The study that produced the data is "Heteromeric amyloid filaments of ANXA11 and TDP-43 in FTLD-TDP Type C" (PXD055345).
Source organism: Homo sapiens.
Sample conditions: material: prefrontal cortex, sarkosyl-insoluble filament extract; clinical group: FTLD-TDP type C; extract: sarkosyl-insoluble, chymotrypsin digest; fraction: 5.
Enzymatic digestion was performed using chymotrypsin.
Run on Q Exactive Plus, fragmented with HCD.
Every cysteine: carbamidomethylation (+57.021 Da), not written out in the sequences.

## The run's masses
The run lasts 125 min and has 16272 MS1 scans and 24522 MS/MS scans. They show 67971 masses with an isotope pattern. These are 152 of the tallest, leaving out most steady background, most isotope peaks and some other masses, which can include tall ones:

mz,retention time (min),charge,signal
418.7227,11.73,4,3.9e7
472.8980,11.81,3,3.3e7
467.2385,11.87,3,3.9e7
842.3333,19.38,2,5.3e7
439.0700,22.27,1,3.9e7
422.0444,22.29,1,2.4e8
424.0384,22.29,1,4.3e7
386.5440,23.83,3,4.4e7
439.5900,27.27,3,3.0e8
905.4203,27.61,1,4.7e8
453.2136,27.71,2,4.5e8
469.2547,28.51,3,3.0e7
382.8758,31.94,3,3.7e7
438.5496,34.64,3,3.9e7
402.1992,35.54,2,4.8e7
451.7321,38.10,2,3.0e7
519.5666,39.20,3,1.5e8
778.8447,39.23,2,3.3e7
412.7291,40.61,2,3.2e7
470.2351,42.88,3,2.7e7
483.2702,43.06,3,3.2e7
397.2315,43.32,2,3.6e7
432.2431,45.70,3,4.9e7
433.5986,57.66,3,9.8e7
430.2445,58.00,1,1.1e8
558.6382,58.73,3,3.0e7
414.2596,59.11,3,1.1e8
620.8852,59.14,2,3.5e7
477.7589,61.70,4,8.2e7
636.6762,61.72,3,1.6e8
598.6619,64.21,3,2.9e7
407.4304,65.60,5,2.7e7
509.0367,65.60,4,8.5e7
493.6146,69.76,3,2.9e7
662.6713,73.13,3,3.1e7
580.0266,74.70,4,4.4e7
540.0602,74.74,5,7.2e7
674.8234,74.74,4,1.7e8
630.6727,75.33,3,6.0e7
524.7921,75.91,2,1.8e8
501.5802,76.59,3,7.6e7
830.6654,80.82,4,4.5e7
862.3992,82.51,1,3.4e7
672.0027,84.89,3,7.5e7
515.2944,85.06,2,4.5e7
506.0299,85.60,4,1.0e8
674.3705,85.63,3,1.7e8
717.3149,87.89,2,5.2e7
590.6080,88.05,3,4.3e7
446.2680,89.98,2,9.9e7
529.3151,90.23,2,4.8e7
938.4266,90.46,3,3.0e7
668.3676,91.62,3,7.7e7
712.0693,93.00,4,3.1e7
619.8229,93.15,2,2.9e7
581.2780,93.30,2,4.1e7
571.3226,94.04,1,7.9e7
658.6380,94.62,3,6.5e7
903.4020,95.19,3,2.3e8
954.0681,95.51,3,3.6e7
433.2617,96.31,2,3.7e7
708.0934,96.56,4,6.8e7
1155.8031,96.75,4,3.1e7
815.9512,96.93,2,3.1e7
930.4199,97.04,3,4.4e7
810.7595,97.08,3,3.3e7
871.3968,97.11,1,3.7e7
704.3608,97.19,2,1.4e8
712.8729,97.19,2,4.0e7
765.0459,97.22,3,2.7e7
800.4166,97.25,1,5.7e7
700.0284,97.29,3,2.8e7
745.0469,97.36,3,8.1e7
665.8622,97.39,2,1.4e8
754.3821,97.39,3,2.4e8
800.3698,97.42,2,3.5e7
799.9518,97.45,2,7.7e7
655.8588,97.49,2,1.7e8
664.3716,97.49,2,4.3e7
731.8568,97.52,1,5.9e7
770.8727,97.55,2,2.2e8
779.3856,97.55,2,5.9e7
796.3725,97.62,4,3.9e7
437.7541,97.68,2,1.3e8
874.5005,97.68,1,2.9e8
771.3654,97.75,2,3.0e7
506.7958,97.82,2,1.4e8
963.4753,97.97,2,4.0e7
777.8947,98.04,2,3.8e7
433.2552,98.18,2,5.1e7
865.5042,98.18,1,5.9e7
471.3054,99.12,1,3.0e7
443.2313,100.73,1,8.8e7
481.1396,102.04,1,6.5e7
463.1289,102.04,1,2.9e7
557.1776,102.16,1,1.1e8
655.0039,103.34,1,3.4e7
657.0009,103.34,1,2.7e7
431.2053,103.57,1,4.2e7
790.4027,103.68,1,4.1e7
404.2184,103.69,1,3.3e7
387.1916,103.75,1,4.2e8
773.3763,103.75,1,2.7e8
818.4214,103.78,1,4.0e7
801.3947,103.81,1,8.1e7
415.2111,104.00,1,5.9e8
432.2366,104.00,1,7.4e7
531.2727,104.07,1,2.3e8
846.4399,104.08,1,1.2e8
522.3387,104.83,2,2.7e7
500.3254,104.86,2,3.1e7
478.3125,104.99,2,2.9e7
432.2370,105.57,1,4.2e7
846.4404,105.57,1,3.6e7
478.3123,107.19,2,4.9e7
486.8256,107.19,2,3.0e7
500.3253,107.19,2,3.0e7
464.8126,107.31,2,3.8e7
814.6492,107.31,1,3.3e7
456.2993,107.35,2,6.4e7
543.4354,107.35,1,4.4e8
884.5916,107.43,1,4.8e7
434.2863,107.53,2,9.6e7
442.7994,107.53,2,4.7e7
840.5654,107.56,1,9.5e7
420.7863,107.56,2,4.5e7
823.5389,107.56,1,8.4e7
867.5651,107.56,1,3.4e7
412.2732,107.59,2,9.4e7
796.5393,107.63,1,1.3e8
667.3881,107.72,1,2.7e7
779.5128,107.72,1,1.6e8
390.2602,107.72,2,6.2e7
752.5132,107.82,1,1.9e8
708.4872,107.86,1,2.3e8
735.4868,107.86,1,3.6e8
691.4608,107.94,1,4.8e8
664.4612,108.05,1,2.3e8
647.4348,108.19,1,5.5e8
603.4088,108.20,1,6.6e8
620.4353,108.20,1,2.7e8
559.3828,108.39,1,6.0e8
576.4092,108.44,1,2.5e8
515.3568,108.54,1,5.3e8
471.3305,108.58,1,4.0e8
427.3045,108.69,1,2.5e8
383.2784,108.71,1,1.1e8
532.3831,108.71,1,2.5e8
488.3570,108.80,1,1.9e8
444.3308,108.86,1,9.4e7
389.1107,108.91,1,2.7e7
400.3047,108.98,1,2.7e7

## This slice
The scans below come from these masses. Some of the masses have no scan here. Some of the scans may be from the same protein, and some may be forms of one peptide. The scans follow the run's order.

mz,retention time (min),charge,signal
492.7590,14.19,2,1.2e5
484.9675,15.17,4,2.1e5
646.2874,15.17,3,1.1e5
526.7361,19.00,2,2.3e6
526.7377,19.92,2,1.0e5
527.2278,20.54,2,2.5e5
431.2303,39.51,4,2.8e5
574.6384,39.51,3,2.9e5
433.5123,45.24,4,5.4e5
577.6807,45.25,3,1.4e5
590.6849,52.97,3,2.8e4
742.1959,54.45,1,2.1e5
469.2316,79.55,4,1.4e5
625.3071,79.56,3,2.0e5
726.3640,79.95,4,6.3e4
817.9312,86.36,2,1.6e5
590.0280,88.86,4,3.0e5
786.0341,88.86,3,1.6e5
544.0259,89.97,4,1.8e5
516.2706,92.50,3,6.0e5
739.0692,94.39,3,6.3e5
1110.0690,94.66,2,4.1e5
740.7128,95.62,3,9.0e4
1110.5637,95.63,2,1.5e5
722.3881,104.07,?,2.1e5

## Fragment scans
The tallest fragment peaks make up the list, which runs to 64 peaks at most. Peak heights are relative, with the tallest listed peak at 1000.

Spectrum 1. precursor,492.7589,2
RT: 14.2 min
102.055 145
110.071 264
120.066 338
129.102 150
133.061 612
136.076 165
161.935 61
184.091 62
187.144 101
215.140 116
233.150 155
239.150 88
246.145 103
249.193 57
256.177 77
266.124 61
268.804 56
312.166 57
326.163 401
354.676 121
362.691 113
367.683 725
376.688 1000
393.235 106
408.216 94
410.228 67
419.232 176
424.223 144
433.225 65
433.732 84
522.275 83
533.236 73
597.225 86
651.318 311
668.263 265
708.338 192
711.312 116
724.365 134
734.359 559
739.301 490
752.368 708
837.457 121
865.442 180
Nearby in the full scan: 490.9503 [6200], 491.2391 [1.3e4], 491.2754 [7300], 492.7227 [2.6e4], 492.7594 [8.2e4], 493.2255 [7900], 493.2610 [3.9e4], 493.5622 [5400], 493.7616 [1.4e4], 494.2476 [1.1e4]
Interpretation: VRHEETLT
Chance of being right: 90%
Marked peaks: 120.066 y(1)+; 233.150 y(2)+; 256.177 b(2)+; 393.235 b(3)+; 522.275 b(4)+; 651.318 b(5)+; 326.163 b(5)++; 752.368 b(6)+; 376.688 b(6)++; 865.442 b(7)+; 433.225 b(7)++; 102.055 y(1)-H2O+; 215.140 y(2)-H2O+; 239.150 b(2)-NH3+; 734.359 b(6)-H2O+; 367.683 b(6)-H2O++; 424.223 b(7)-H2O++; 837.457 a(7)+; 110.071 imm H

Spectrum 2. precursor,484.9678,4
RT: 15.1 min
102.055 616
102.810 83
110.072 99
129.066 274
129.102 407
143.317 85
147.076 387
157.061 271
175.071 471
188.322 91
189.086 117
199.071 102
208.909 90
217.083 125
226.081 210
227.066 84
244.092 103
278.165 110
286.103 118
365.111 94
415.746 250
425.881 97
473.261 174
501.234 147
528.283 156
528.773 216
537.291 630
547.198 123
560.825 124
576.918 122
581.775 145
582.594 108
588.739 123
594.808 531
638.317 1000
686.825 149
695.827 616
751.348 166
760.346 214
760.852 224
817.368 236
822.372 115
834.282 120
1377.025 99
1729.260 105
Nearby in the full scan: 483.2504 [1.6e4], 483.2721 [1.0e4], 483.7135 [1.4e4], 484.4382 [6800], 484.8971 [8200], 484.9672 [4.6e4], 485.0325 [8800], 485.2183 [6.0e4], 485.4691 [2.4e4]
Interpretation: SSENEDSDQDREERKL
Chance of being right: 99%
Marked peaks: 415.746 y(6)++; 473.261 y(7)++; 537.291 y(8)++; 594.808 y(9)++; 638.317 y(10)++; 425.881 y(10)+++; 695.827 y(11)++; 760.346 y(12)++; 817.368 y(13)++; 175.071 b(2)+; 547.198 b(5)+; 528.283 y(8)-H2O++; 528.773 y(8)-NH3++; 686.825 y(11)-H2O++; 751.348 y(12)-H2O++; 157.061 b(2)-H2O+; 286.103 b(3)-H2O+; 147.076 a(2)+; 189.086 int. SE-CO; 199.071 int. SE-H2O; 217.083 int. SE; 226.081 int. EN-H2O; 244.092 int. EN; 102.055 imm E; 760.852 y(12)++ isotope

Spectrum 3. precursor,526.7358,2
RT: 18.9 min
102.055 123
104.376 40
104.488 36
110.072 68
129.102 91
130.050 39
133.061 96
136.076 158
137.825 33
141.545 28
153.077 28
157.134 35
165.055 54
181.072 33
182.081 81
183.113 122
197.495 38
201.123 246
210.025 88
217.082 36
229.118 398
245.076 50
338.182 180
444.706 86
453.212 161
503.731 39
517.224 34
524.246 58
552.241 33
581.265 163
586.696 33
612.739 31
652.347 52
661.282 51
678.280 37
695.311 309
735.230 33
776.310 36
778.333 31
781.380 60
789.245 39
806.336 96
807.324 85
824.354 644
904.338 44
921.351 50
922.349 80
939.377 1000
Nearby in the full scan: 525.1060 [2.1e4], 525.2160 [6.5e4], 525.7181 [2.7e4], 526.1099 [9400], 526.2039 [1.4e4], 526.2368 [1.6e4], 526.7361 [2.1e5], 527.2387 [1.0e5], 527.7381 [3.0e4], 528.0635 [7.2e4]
Interpretation: IDENQDRY
Chance of being right: 99%
Marked peaks: 182.081 y(1)+; 338.182 y(2)+; 453.212 y(3)+; 581.265 y(4)+; 695.311 y(5)+; 824.354 y(6)+; 939.377 y(7)+; 229.118 b(2)+; 678.280 y(5)-NH3+; 806.336 y(6)-H2O+; 807.324 y(6)-NH3+; 922.349 y(7)-NH3+; 201.123 a(2)+; 217.082 int. DE-CO; 245.076 int. DE; 102.055 imm E; 136.076 imm Y

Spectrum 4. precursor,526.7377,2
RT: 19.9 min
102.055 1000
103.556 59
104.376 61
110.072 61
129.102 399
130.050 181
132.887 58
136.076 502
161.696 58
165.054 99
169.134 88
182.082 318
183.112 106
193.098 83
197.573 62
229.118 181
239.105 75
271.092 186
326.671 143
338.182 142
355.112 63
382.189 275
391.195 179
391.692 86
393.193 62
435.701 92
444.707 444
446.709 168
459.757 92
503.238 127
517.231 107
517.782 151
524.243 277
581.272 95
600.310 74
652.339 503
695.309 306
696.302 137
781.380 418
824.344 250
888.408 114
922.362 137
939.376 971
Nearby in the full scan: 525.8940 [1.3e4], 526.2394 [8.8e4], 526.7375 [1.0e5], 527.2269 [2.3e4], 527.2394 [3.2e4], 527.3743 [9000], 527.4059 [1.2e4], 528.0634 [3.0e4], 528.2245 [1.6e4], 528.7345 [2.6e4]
Same precursor as scan 3. Shared peaks include that scan's b(2)+, y(1)+, y(2)+, y(4)+, y(5)+, y(6)+ and y(7)+.
Interpretation: IDENQDRY
Chance of being right: 99%
Marked peaks: 182.082 y(1)+; 338.182 y(2)+; 581.272 y(4)+; 695.309 y(5)+; 824.344 y(6)+; 939.376 y(7)+; 229.118 b(2)+; 922.362 y(7)-NH3+; 102.055 imm E; 136.076 imm Y

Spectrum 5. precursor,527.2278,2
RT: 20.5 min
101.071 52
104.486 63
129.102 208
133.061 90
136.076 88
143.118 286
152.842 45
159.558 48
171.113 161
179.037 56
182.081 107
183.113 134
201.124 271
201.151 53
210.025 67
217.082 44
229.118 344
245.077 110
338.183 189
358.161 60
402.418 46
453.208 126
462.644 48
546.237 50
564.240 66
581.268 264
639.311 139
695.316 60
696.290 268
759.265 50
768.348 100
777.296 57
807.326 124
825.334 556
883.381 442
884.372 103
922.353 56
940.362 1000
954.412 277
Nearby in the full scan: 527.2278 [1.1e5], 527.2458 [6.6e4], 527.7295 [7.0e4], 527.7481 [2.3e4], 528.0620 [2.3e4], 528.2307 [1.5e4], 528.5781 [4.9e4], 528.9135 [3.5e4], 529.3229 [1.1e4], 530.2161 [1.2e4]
Relative to scan 4, this peptide measures about 0.98 Da heavier. Shared peaks include that scan's b(2)+, y(1)+, y(2)+ and y(4)+. Shifted by that mass: that scan's y(5)+ to 696.290, y(6)+ to 825.334, y(7)+ to 940.362.
Interpretation: IDEN(deam)QDRY
Chance of being right: 99%
Marked peaks: 182.081 y(1)+; 338.183 y(2)+; 453.208 y(3)+; 581.268 y(4)+; 696.290 y(5)+; 825.334 y(6)+; 940.362 y(7)+; 229.118 b(2)+; 358.161 b(3)+; 564.240 y(4)-NH3+; 807.326 y(6)-H2O+; 922.353 y(7)-H2O+; 201.124 a(2)+; 217.082 int. DE-CO; 245.077 int. DE; 101.071 imm Q; 136.076 imm Y

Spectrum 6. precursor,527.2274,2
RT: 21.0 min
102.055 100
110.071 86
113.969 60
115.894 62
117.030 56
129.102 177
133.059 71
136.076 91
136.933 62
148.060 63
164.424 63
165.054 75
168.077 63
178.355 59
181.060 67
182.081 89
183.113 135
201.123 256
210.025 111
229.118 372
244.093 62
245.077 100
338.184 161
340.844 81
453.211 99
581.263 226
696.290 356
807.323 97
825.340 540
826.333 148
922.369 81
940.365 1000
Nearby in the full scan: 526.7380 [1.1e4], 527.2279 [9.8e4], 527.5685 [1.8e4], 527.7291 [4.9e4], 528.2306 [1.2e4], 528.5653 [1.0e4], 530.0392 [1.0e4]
The same precursor as scan 5. The peaks in common include that scan's b(2)+, y(1)+, y(2)+, y(3)+, y(4)+, y(5)+, y(6)+ and y(7)+.
Interpretation: IDEN(deam)QDRY
Chance of being right: 98%
Marked peaks: 182.081 y(1)+; 338.184 y(2)+; 453.211 y(3)+; 581.263 y(4)+; 696.290 y(5)+; 825.340 y(6)+; 940.365 y(7)+; 229.118 b(2)+; 807.323 y(6)-H2O+; 922.369 y(7)-H2O+; 201.123 a(2)+; 244.093 int. N(deam)Q; 245.077 int. DE; 102.055 imm E; 136.076 imm Y

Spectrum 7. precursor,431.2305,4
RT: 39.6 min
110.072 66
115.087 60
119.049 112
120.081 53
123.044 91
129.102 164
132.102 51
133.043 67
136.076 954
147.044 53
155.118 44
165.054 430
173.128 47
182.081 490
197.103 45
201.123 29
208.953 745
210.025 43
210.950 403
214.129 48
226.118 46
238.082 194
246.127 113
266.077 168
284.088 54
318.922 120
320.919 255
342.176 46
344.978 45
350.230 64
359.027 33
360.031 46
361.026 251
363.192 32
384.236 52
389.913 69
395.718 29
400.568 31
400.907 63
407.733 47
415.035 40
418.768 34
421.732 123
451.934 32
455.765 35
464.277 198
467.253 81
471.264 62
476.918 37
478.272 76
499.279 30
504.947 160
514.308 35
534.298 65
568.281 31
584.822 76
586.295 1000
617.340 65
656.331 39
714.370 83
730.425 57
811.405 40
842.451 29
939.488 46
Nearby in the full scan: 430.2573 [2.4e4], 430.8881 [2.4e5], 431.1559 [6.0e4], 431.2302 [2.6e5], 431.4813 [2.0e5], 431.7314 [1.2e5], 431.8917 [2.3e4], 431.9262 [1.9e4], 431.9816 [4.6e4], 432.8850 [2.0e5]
Interpretation: GRLGSDPQKKTVCIY
Chance of being right: 99%
Marked peaks: 182.081 y(1)+; 214.129 b(2)+; 384.236 b(4)+; 471.264 b(5)+; 586.295 b(6)+; 342.176 b(7)++; 811.405 b(8)+; 939.488 b(9)+; 534.298 b(10)++; 584.822 b(11)++; 714.370 b(13)++; 197.103 b(2)-NH3+; 568.281 b(6)-H2O+; 133.043 imm C(cam); 136.076 imm Y

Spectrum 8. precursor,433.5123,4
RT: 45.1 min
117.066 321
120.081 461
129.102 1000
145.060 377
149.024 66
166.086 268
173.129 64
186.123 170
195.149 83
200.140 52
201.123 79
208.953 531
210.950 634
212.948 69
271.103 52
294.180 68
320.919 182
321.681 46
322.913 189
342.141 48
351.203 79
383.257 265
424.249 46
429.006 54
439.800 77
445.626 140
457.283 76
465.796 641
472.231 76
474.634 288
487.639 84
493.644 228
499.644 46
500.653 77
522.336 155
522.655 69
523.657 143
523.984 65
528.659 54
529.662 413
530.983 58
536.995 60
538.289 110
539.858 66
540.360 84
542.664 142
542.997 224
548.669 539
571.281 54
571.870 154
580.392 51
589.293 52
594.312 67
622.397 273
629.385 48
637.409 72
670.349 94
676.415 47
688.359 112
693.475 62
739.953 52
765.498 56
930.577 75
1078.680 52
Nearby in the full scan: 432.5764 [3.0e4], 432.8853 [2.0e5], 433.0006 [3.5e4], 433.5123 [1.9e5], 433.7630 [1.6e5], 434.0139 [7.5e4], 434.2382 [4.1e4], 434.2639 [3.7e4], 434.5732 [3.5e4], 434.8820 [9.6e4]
Interpretation: SGSGAKTVIPRKVVGKF
Chance of being right: 99%
Marked peaks: 166.086 y(1)+; 294.180 y(2)+; 351.203 y(3)+; 930.577 y(8)+; 465.796 y(8)++; 522.336 y(9)++; 571.870 y(10)++; 622.397 y(11)++; 500.653 y(14)+++; 529.662 y(15)+++; 548.669 y(16)+++; 145.060 b(2)+; 589.293 b(7)+; 688.359 b(8)+; 522.655 b(16)+++; 457.283 y(8)-NH3++; 271.103 b(4)-H2O+; 342.141 b(5)-H2O+; 571.281 b(7)-H2O+; 670.349 b(8)-H2O+; 117.066 a(2)+; 429.006 p-H2O++++; 173.129 int. TV-CO; 186.123 int. GK; 200.140 int. AK; 201.123 int. TV; 580.392 int. PRKVV; 637.409 int. PRKVVG; 120.081 imm F

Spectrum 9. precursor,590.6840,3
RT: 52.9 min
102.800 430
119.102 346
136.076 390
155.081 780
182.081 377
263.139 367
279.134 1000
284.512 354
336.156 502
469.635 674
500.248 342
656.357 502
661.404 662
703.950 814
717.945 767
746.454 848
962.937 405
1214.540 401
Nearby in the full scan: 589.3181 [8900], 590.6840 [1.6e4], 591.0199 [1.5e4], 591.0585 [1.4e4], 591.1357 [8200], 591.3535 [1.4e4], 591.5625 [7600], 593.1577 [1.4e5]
Interpretation: IRRVISTAKAPGAIGPY
Chance of being right: 90%
Marked peaks: 182.081 y(1)+; 279.134 y(2)+; 336.156 y(3)+; 661.404 b(13)++; 717.945 b(14)++; 746.454 b(15)++; 155.081 int. PG; 136.076 imm Y

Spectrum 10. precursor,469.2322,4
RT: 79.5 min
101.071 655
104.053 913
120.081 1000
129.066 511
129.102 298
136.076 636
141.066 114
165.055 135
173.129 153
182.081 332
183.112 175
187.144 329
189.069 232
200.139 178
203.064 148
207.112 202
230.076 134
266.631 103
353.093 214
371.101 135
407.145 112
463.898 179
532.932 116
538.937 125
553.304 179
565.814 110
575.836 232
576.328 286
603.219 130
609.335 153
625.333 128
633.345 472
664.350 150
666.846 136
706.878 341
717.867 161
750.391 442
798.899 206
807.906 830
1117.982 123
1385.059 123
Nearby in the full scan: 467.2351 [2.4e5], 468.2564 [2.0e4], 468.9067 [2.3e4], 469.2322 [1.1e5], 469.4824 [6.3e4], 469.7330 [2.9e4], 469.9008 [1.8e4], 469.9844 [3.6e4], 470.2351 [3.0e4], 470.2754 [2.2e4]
Interpretation: MGADSFDNIKRKLDTY
Chance of being right: 90%
Marked peaks: 182.081 y(1)+; 575.836 y(9)++; 633.345 y(10)++; 706.878 y(11)++; 750.391 y(12)++; 807.906 y(13)++; 538.937 y(13)+++; 189.069 b(2)+; 798.899 y(13)-H2O++; 101.071 int. GA-CO; 129.066 int. GA; 203.064 int. DS; 230.076 int. DN; 104.053 imm M; 120.081 imm F; 136.076 imm Y

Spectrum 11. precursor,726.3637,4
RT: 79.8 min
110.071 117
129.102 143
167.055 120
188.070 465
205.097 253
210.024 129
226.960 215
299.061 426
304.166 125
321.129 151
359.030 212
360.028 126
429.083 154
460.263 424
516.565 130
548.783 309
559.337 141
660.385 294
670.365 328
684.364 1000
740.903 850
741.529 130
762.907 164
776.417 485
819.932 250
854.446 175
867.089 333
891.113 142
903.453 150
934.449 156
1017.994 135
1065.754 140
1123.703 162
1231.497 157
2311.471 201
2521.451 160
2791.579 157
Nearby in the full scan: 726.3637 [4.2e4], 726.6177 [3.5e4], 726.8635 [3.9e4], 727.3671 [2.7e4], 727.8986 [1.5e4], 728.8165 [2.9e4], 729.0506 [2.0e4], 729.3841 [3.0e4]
Interpretation: VRMVRPNQDGTLIASCSNDQTVRVW
Chance of being right: 90%
Marked peaks: 205.097 y(1)+; 304.166 y(2)+; 460.263 y(3)+; 559.337 y(4)+; 660.385 y(5)+; 903.453 y(7)+; 548.783 b(9)++; 684.364 b(12)++; 740.903 b(13)++; 776.417 b(14)++; 819.932 b(15)++; 867.089 b(23)+++; 934.449 b(17)-H2O++

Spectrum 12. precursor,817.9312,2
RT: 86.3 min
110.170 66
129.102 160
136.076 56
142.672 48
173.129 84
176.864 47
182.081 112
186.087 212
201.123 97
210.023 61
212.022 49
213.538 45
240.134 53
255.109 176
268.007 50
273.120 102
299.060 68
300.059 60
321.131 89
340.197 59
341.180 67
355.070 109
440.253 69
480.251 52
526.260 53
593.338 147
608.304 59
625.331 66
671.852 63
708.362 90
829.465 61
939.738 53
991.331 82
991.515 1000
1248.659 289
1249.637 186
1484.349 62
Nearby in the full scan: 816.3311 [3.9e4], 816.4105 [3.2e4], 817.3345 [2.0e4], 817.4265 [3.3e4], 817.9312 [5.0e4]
Interpretation: GQSIGTVPSVDLAARY isolated at M+1
Chance of being right: 99%
Marked peaks: 182.081 y(1)+; 480.251 y(4)+; 593.338 y(5)+; 708.362 y(6)+; 991.515 y(9)+; 1248.659 y(12)+; 186.087 b(2)+; 273.120 b(3)+; 255.109 b(3)-H2O+; 526.260 b(6)-H2O+; 625.331 b(7)-H2O+; 173.129 int. SI-CO; 201.123 int. SI; 136.076 imm Y

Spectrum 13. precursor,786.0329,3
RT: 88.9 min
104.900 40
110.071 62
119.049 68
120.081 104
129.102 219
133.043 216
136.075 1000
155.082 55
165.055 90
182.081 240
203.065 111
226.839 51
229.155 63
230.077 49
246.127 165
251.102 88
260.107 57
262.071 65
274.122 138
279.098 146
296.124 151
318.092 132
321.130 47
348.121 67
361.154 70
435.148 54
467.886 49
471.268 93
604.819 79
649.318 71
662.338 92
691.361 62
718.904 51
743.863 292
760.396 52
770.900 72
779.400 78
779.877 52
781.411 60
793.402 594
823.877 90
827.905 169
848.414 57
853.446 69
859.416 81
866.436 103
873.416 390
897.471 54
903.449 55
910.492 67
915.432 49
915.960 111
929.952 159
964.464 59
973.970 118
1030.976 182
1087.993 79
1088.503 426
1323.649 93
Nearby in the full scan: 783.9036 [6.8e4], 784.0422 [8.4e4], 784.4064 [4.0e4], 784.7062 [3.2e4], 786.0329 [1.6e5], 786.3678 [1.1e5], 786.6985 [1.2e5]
Interpretation: ARKDTFFKDVDYVCISDNY
Chance of being right: 99%
Marked peaks: 182.081 y(1)+; 296.124 y(2)+; 471.268 b(4)+; 866.436 b(7)+; 604.819 b(10)++; 1323.649 b(11)+; 662.338 b(11)++; 743.863 b(12)++; 793.402 b(13)++; 873.416 b(14)++; 929.952 b(15)++; 1030.976 b(17)++; 1087.993 b(18)++; 279.098 y(2)-NH3+; 964.464 b(16)-H2O++; 203.065 int. SD; 230.077 int. DN; 246.127 int. CI-CO; 274.122 int. CI; 361.154 int. CIS; 120.081 imm F; 133.043 imm C(cam); 136.075 imm Y

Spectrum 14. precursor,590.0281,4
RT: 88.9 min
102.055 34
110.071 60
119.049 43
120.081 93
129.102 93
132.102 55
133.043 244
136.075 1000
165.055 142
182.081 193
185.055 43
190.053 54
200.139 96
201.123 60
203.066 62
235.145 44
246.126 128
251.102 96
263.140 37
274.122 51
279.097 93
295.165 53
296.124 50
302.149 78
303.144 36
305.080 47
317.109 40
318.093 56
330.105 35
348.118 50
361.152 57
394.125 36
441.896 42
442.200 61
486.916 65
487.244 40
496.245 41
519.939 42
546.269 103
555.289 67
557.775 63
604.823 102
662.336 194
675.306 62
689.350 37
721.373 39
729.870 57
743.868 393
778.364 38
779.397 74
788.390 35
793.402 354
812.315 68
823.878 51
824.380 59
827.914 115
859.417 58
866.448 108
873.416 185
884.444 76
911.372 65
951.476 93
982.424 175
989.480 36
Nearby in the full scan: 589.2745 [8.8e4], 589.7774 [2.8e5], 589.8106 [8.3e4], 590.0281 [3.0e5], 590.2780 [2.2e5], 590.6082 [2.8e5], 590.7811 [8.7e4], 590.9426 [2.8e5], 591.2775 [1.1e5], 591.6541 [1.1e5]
Interpretation: ARKDTFFKDVDYVCISDNY isolated at M+1
Chance of being right: 99%
Marked peaks: 182.081 y(1)+; 296.124 y(2)+; 866.448 b(7)+; 555.289 b(9)++; 604.823 b(10)++; 662.336 b(11)++; 441.896 b(11)+++; 743.868 b(12)++; 496.245 b(12)+++; 793.402 b(13)++; 873.416 b(14)++; 279.097 y(2)-NH3+; 394.125 y(3)-NH3+; 185.055 int. SD-H2O; 201.123 int. IS; 203.066 int. SD; 235.145 int. YV-CO; 246.126 int. CI-CO; 263.140 int. YV; 274.122 int. CI; 317.109 int. SDN; 361.152 int. CIS; 120.081 imm F; 133.043 imm C(cam); 136.075 imm Y

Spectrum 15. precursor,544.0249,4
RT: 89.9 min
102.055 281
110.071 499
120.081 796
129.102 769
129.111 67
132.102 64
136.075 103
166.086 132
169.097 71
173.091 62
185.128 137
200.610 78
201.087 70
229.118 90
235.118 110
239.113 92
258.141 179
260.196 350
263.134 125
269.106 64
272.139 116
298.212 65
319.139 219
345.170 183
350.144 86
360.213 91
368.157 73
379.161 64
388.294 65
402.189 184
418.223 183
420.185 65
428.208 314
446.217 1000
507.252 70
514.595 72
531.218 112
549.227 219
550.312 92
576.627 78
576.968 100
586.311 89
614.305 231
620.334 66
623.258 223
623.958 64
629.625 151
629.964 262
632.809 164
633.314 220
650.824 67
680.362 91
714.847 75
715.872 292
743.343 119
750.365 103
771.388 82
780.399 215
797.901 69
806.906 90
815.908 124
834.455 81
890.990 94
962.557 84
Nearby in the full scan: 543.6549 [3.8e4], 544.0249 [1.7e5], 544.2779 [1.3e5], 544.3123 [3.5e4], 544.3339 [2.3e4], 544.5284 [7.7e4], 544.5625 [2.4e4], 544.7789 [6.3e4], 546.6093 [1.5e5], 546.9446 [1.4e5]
Interpretation: RGMTPAEAEMHFLENAKKL
Chance of being right: 99%
Marked peaks: 132.102 y(1)+; 260.196 y(2)+; 388.294 y(3)+; 962.557 y(8)+; 550.312 y(9)++; 680.362 y(11)++; 715.872 y(12)++; 780.399 y(13)++; 815.908 y(14)++; 576.627 y(15)+++; 345.170 b(3)+; 173.091 b(3)++; 446.217 b(4)+; 272.139 b(5)++; 614.305 b(6)+; 743.343 b(7)+; 771.388 y(13)-H2O++; 806.906 y(14)-H2O++; 428.208 b(4)-H2O+; 263.134 b(5)-H2O++; 418.223 a(4)+; 586.311 a(6)+; 169.097 int. PA; 201.087 int. AE; 269.106 int. MH; 102.055 imm E; 110.071 imm H; 120.081 imm F

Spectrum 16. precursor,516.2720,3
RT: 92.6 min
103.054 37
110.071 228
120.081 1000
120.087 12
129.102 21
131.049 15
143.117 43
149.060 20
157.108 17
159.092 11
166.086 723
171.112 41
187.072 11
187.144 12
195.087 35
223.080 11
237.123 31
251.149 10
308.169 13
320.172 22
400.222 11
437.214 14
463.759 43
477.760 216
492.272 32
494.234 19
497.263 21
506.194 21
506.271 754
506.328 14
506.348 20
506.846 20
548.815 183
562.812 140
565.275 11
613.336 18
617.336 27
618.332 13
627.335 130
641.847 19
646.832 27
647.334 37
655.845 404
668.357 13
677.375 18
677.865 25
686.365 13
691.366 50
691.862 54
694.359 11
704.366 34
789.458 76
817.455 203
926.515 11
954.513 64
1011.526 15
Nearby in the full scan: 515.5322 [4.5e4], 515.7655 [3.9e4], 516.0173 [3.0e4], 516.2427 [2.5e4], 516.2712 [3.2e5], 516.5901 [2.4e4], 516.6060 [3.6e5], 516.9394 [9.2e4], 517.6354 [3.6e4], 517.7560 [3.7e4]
Interpretation: RYPSLSLHGIEGAF
Chance of being right: 98%
Marked peaks: 166.086 y(1)+; 237.123 y(2)+; 320.172 b(2)+; 617.336 b(5)+; 704.366 b(6)+; 817.455 b(7)+; 954.513 b(8)+; 477.760 b(8)++; 1011.526 b(9)+; 506.271 b(9)++; 562.812 b(10)++; 627.335 b(11)++; 655.845 b(12)++; 691.366 b(13)++; 686.365 b(6)-H2O+; 400.222 b(7)-H2O++; 497.263 b(9)-H2O++; 618.332 b(11)-H2O++; 647.334 b(12)-NH3++; 789.458 a(7)+; 926.515 a(8)+; 143.117 int. GI-CO; 171.112 int. GI; 187.072 int. EG; 195.087 int. HG; 251.149 int. LH; 308.169 int. LHG; 437.214 int. HGIE; 110.071 imm H; 120.081 imm F; 691.862 b(13)++ isotope

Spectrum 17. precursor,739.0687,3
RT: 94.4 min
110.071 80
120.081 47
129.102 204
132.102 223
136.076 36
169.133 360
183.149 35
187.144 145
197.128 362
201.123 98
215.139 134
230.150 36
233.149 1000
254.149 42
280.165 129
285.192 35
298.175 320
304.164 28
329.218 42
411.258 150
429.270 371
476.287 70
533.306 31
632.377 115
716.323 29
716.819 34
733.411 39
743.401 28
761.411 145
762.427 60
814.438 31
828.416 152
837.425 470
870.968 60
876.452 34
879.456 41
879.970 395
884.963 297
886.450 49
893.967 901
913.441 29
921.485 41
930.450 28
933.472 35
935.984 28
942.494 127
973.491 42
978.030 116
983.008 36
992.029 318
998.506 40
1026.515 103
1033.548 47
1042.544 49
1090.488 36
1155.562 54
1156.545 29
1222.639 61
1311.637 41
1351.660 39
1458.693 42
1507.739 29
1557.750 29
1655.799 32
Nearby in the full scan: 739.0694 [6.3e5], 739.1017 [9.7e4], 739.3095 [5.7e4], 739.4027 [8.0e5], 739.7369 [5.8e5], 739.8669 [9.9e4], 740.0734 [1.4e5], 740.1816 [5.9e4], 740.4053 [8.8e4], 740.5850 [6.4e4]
Interpretation: KTVFGVEPDLTREGGSIPVTL
Chance of being right: 99%
Marked peaks: 132.102 y(1)+; 233.149 y(2)+; 429.270 y(4)+; 230.150 b(2)+; 329.218 b(3)+; 476.287 b(4)+; 533.306 b(5)+; 632.377 b(6)+; 761.411 b(7)+; 973.491 b(9)+; 837.425 b(16)++; 893.967 b(17)++; 942.494 b(18)++; 992.029 b(19)++; 1042.544 b(20)++; 215.139 y(2)-H2O+; 411.258 y(4)-H2O+; 743.401 b(7)-H2O+; 828.416 b(16)-H2O++; 884.963 b(17)-H2O++; 1033.548 b(20)-H2O++; 169.133 int. PV-CO; 197.128 int. PV; 201.123 int. TV; 280.165 int. SIP-H2O; 298.175 int. SIP; 304.164 int. VFG; 120.081 imm F

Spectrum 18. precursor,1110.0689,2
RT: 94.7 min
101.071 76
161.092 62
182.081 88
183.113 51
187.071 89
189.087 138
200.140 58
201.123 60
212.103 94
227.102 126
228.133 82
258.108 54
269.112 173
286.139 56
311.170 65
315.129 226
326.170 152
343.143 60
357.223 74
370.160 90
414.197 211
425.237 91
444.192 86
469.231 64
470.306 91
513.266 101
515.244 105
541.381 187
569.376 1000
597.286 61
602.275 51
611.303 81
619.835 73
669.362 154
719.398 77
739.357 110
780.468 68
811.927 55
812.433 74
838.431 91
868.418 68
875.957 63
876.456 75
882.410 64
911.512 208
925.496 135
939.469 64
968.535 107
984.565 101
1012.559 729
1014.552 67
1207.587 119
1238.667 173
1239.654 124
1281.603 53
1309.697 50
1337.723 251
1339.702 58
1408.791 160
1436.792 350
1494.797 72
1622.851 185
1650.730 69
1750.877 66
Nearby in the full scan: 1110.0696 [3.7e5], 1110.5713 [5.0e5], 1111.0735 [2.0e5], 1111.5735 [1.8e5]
Interpretation: SIRLVPNMTPEVVGEQVTSY
Chance of being right: 99%
Marked peaks: 182.081 y(1)+; 269.112 y(2)+; 370.160 y(3)+; 469.231 y(4)+; 597.286 y(5)+; 882.410 y(8)+; 1207.587 y(11)+; 201.123 b(2)+; 357.223 b(3)+; 470.306 b(4)+; 569.376 b(5)+; 780.468 b(7)+; 911.512 b(8)+; 1012.559 b(9)+; 619.835 b(11)++; 1337.723 b(12)+; 669.362 b(12)++; 1436.792 b(13)+; 1622.851 b(15)+; 811.927 b(15)++; 875.957 b(16)++; 925.496 b(17)++; 183.113 b(2)-H2O+; 541.381 a(5)+; 984.565 a(9)+; 1408.791 a(13)+; 161.092 int. TS-CO; 187.071 int. GE; 189.087 int. TS; 200.140 int. QV-CO; 212.103 int. PN; 227.102 int. PE; 228.133 int. QV; 258.108 int. EQ; 286.139 int. VGE; 311.170 int. VPN; 315.129 int. GEQ; 326.170 int. PEV; 343.143 int. PNM; 414.197 int. VGEQ; 425.237 int. PEVV; 444.192 int. PNMT; 611.303 int. PEVVGE; 101.071 imm Q; 812.433 b(15)++ isotope; 876.456 b(16)++ isotope

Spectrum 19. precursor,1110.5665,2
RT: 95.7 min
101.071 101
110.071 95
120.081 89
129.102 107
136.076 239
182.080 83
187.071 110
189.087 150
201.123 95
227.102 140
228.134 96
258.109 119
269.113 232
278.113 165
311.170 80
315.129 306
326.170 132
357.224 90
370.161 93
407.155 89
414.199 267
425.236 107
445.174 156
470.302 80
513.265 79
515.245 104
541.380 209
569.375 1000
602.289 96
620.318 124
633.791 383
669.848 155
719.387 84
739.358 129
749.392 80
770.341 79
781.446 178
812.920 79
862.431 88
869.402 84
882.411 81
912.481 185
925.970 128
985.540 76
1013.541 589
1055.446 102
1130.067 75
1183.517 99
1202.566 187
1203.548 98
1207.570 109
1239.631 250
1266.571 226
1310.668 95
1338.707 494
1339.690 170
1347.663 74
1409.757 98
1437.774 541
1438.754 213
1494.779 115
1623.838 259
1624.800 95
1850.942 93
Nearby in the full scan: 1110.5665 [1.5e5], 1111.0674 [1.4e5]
Relative to scan 18, this peptide measures about 1.00 Da heavier. Recurring here: scan 18's b(3)+, b(4)+, b(5)+, y(1)+, y(2)+, y(3)+, y(8)+ and y(11)+. Shifted by that mass, divided by the ion's charge: scan 18's b(7)+ to 781.446, b(9)+ to 1013.541, b(11)++ to 620.318, b(12)+ to 1338.707, b(12)++ to 669.848.
Interpretation: SIRLVPN(deam)MTPEVVGEQVTSY
Chance of being right: 98%
Marked peaks: 182.080 y(1)+; 269.113 y(2)+; 370.161 y(3)+; 882.411 y(8)+; 1207.570 y(11)+; 201.123 b(2)+; 357.224 b(3)+; 470.302 b(4)+; 569.375 b(5)+; 781.446 b(7)+; 912.481 b(8)+; 1013.541 b(9)+; 1239.631 b(11)+; 620.318 b(11)++; 1338.707 b(12)+; 669.848 b(12)++; 1437.774 b(13)+; 719.387 b(13)++; 1494.779 b(14)+; 1623.838 b(15)+; 1850.942 b(17)+; 925.970 b(17)++; 541.380 a(5)+; 985.540 a(9)+; 187.071 int. GE; 189.087 int. TS; 227.102 int. PE; 228.134 int. QV; 315.129 int. GEQ; 326.170 int. PEV; 414.199 int. VGEQ; 425.236 int. LVPN(deam); 445.174 int. PN(deam)MT; 101.071 imm Q; 136.076 imm Y

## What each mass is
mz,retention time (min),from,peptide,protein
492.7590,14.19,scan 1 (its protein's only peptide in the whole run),VRHEETLT,NIP7 (rests on one peptide)
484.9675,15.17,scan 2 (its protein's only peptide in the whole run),SSENEDSDQDREERKL,LAMTOR1 (rests on one peptide)
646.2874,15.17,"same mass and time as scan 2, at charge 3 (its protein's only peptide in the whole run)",SSENEDSDQDREERKL,LAMTOR1 (rests on one peptide)
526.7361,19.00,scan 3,IDENQDRY,CNDP2
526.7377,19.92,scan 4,IDENQDRY,CNDP2
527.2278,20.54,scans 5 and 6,IDEN(deam)QDRY,CNDP2
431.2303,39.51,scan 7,GRLGSDPQKKTVCIY,CNDP2
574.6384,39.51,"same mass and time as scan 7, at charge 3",GRLGSDPQKKTVCIY,CNDP2
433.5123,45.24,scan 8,SGSGAKTVIPRKVVGKF,CNDP2
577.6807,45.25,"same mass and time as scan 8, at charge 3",SGSGAKTVIPRKVVGKF,CNDP2
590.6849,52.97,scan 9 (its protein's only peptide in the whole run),IRRVISTAKAPGAIGPY,RIDA (rests on one peptide)
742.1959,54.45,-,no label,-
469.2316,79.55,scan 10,MGADSFDNIKRKLDTY,GYG1
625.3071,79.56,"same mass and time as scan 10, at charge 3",MGADSFDNIKRKLDTY,GYG1
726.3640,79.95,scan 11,VRMVRPNQDGTLIASCSNDQTVRVW,PAFAH1B1
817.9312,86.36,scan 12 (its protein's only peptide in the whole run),GQSIGTVPSVDLAARY isolated at M+1,ABHD17B (rests on one peptide)
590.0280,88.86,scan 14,ARKDTFFKDVDYVCISDNY isolated at M+1,CNDP2
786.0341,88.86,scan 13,ARKDTFFKDVDYVCISDNY,CNDP2
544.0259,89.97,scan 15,RGMTPAEAEMHFLENAKKL,EPB41L3
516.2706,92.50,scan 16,RYPSLSLHGIEGAF,CNDP2 (or a close relative)
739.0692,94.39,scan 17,KTVFGVEPDLTREGGSIPVTL,CNDP2
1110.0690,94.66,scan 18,SIRLVPNMTPEVVGEQVTSY,CNDP2
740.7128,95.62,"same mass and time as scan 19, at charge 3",SIRLVPN(deam)MTPEVVGEQVTSY,CNDP2
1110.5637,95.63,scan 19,SIRLVPN(deam)MTPEVVGEQVTSY,CNDP2
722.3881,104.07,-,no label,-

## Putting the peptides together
- Scans 3, 4, 5, 6, 7, 8, 13, 14, 16, 17, 18 and 19: 7 peptides of Cytosolic non-specific dipeptidase (CNDP2, Q96KP4). These scans cover residues 11-18, 83-97, 179-197, 310-360 and 402-422 of its 475 residues. 1 of the peptides could also come from a close relative.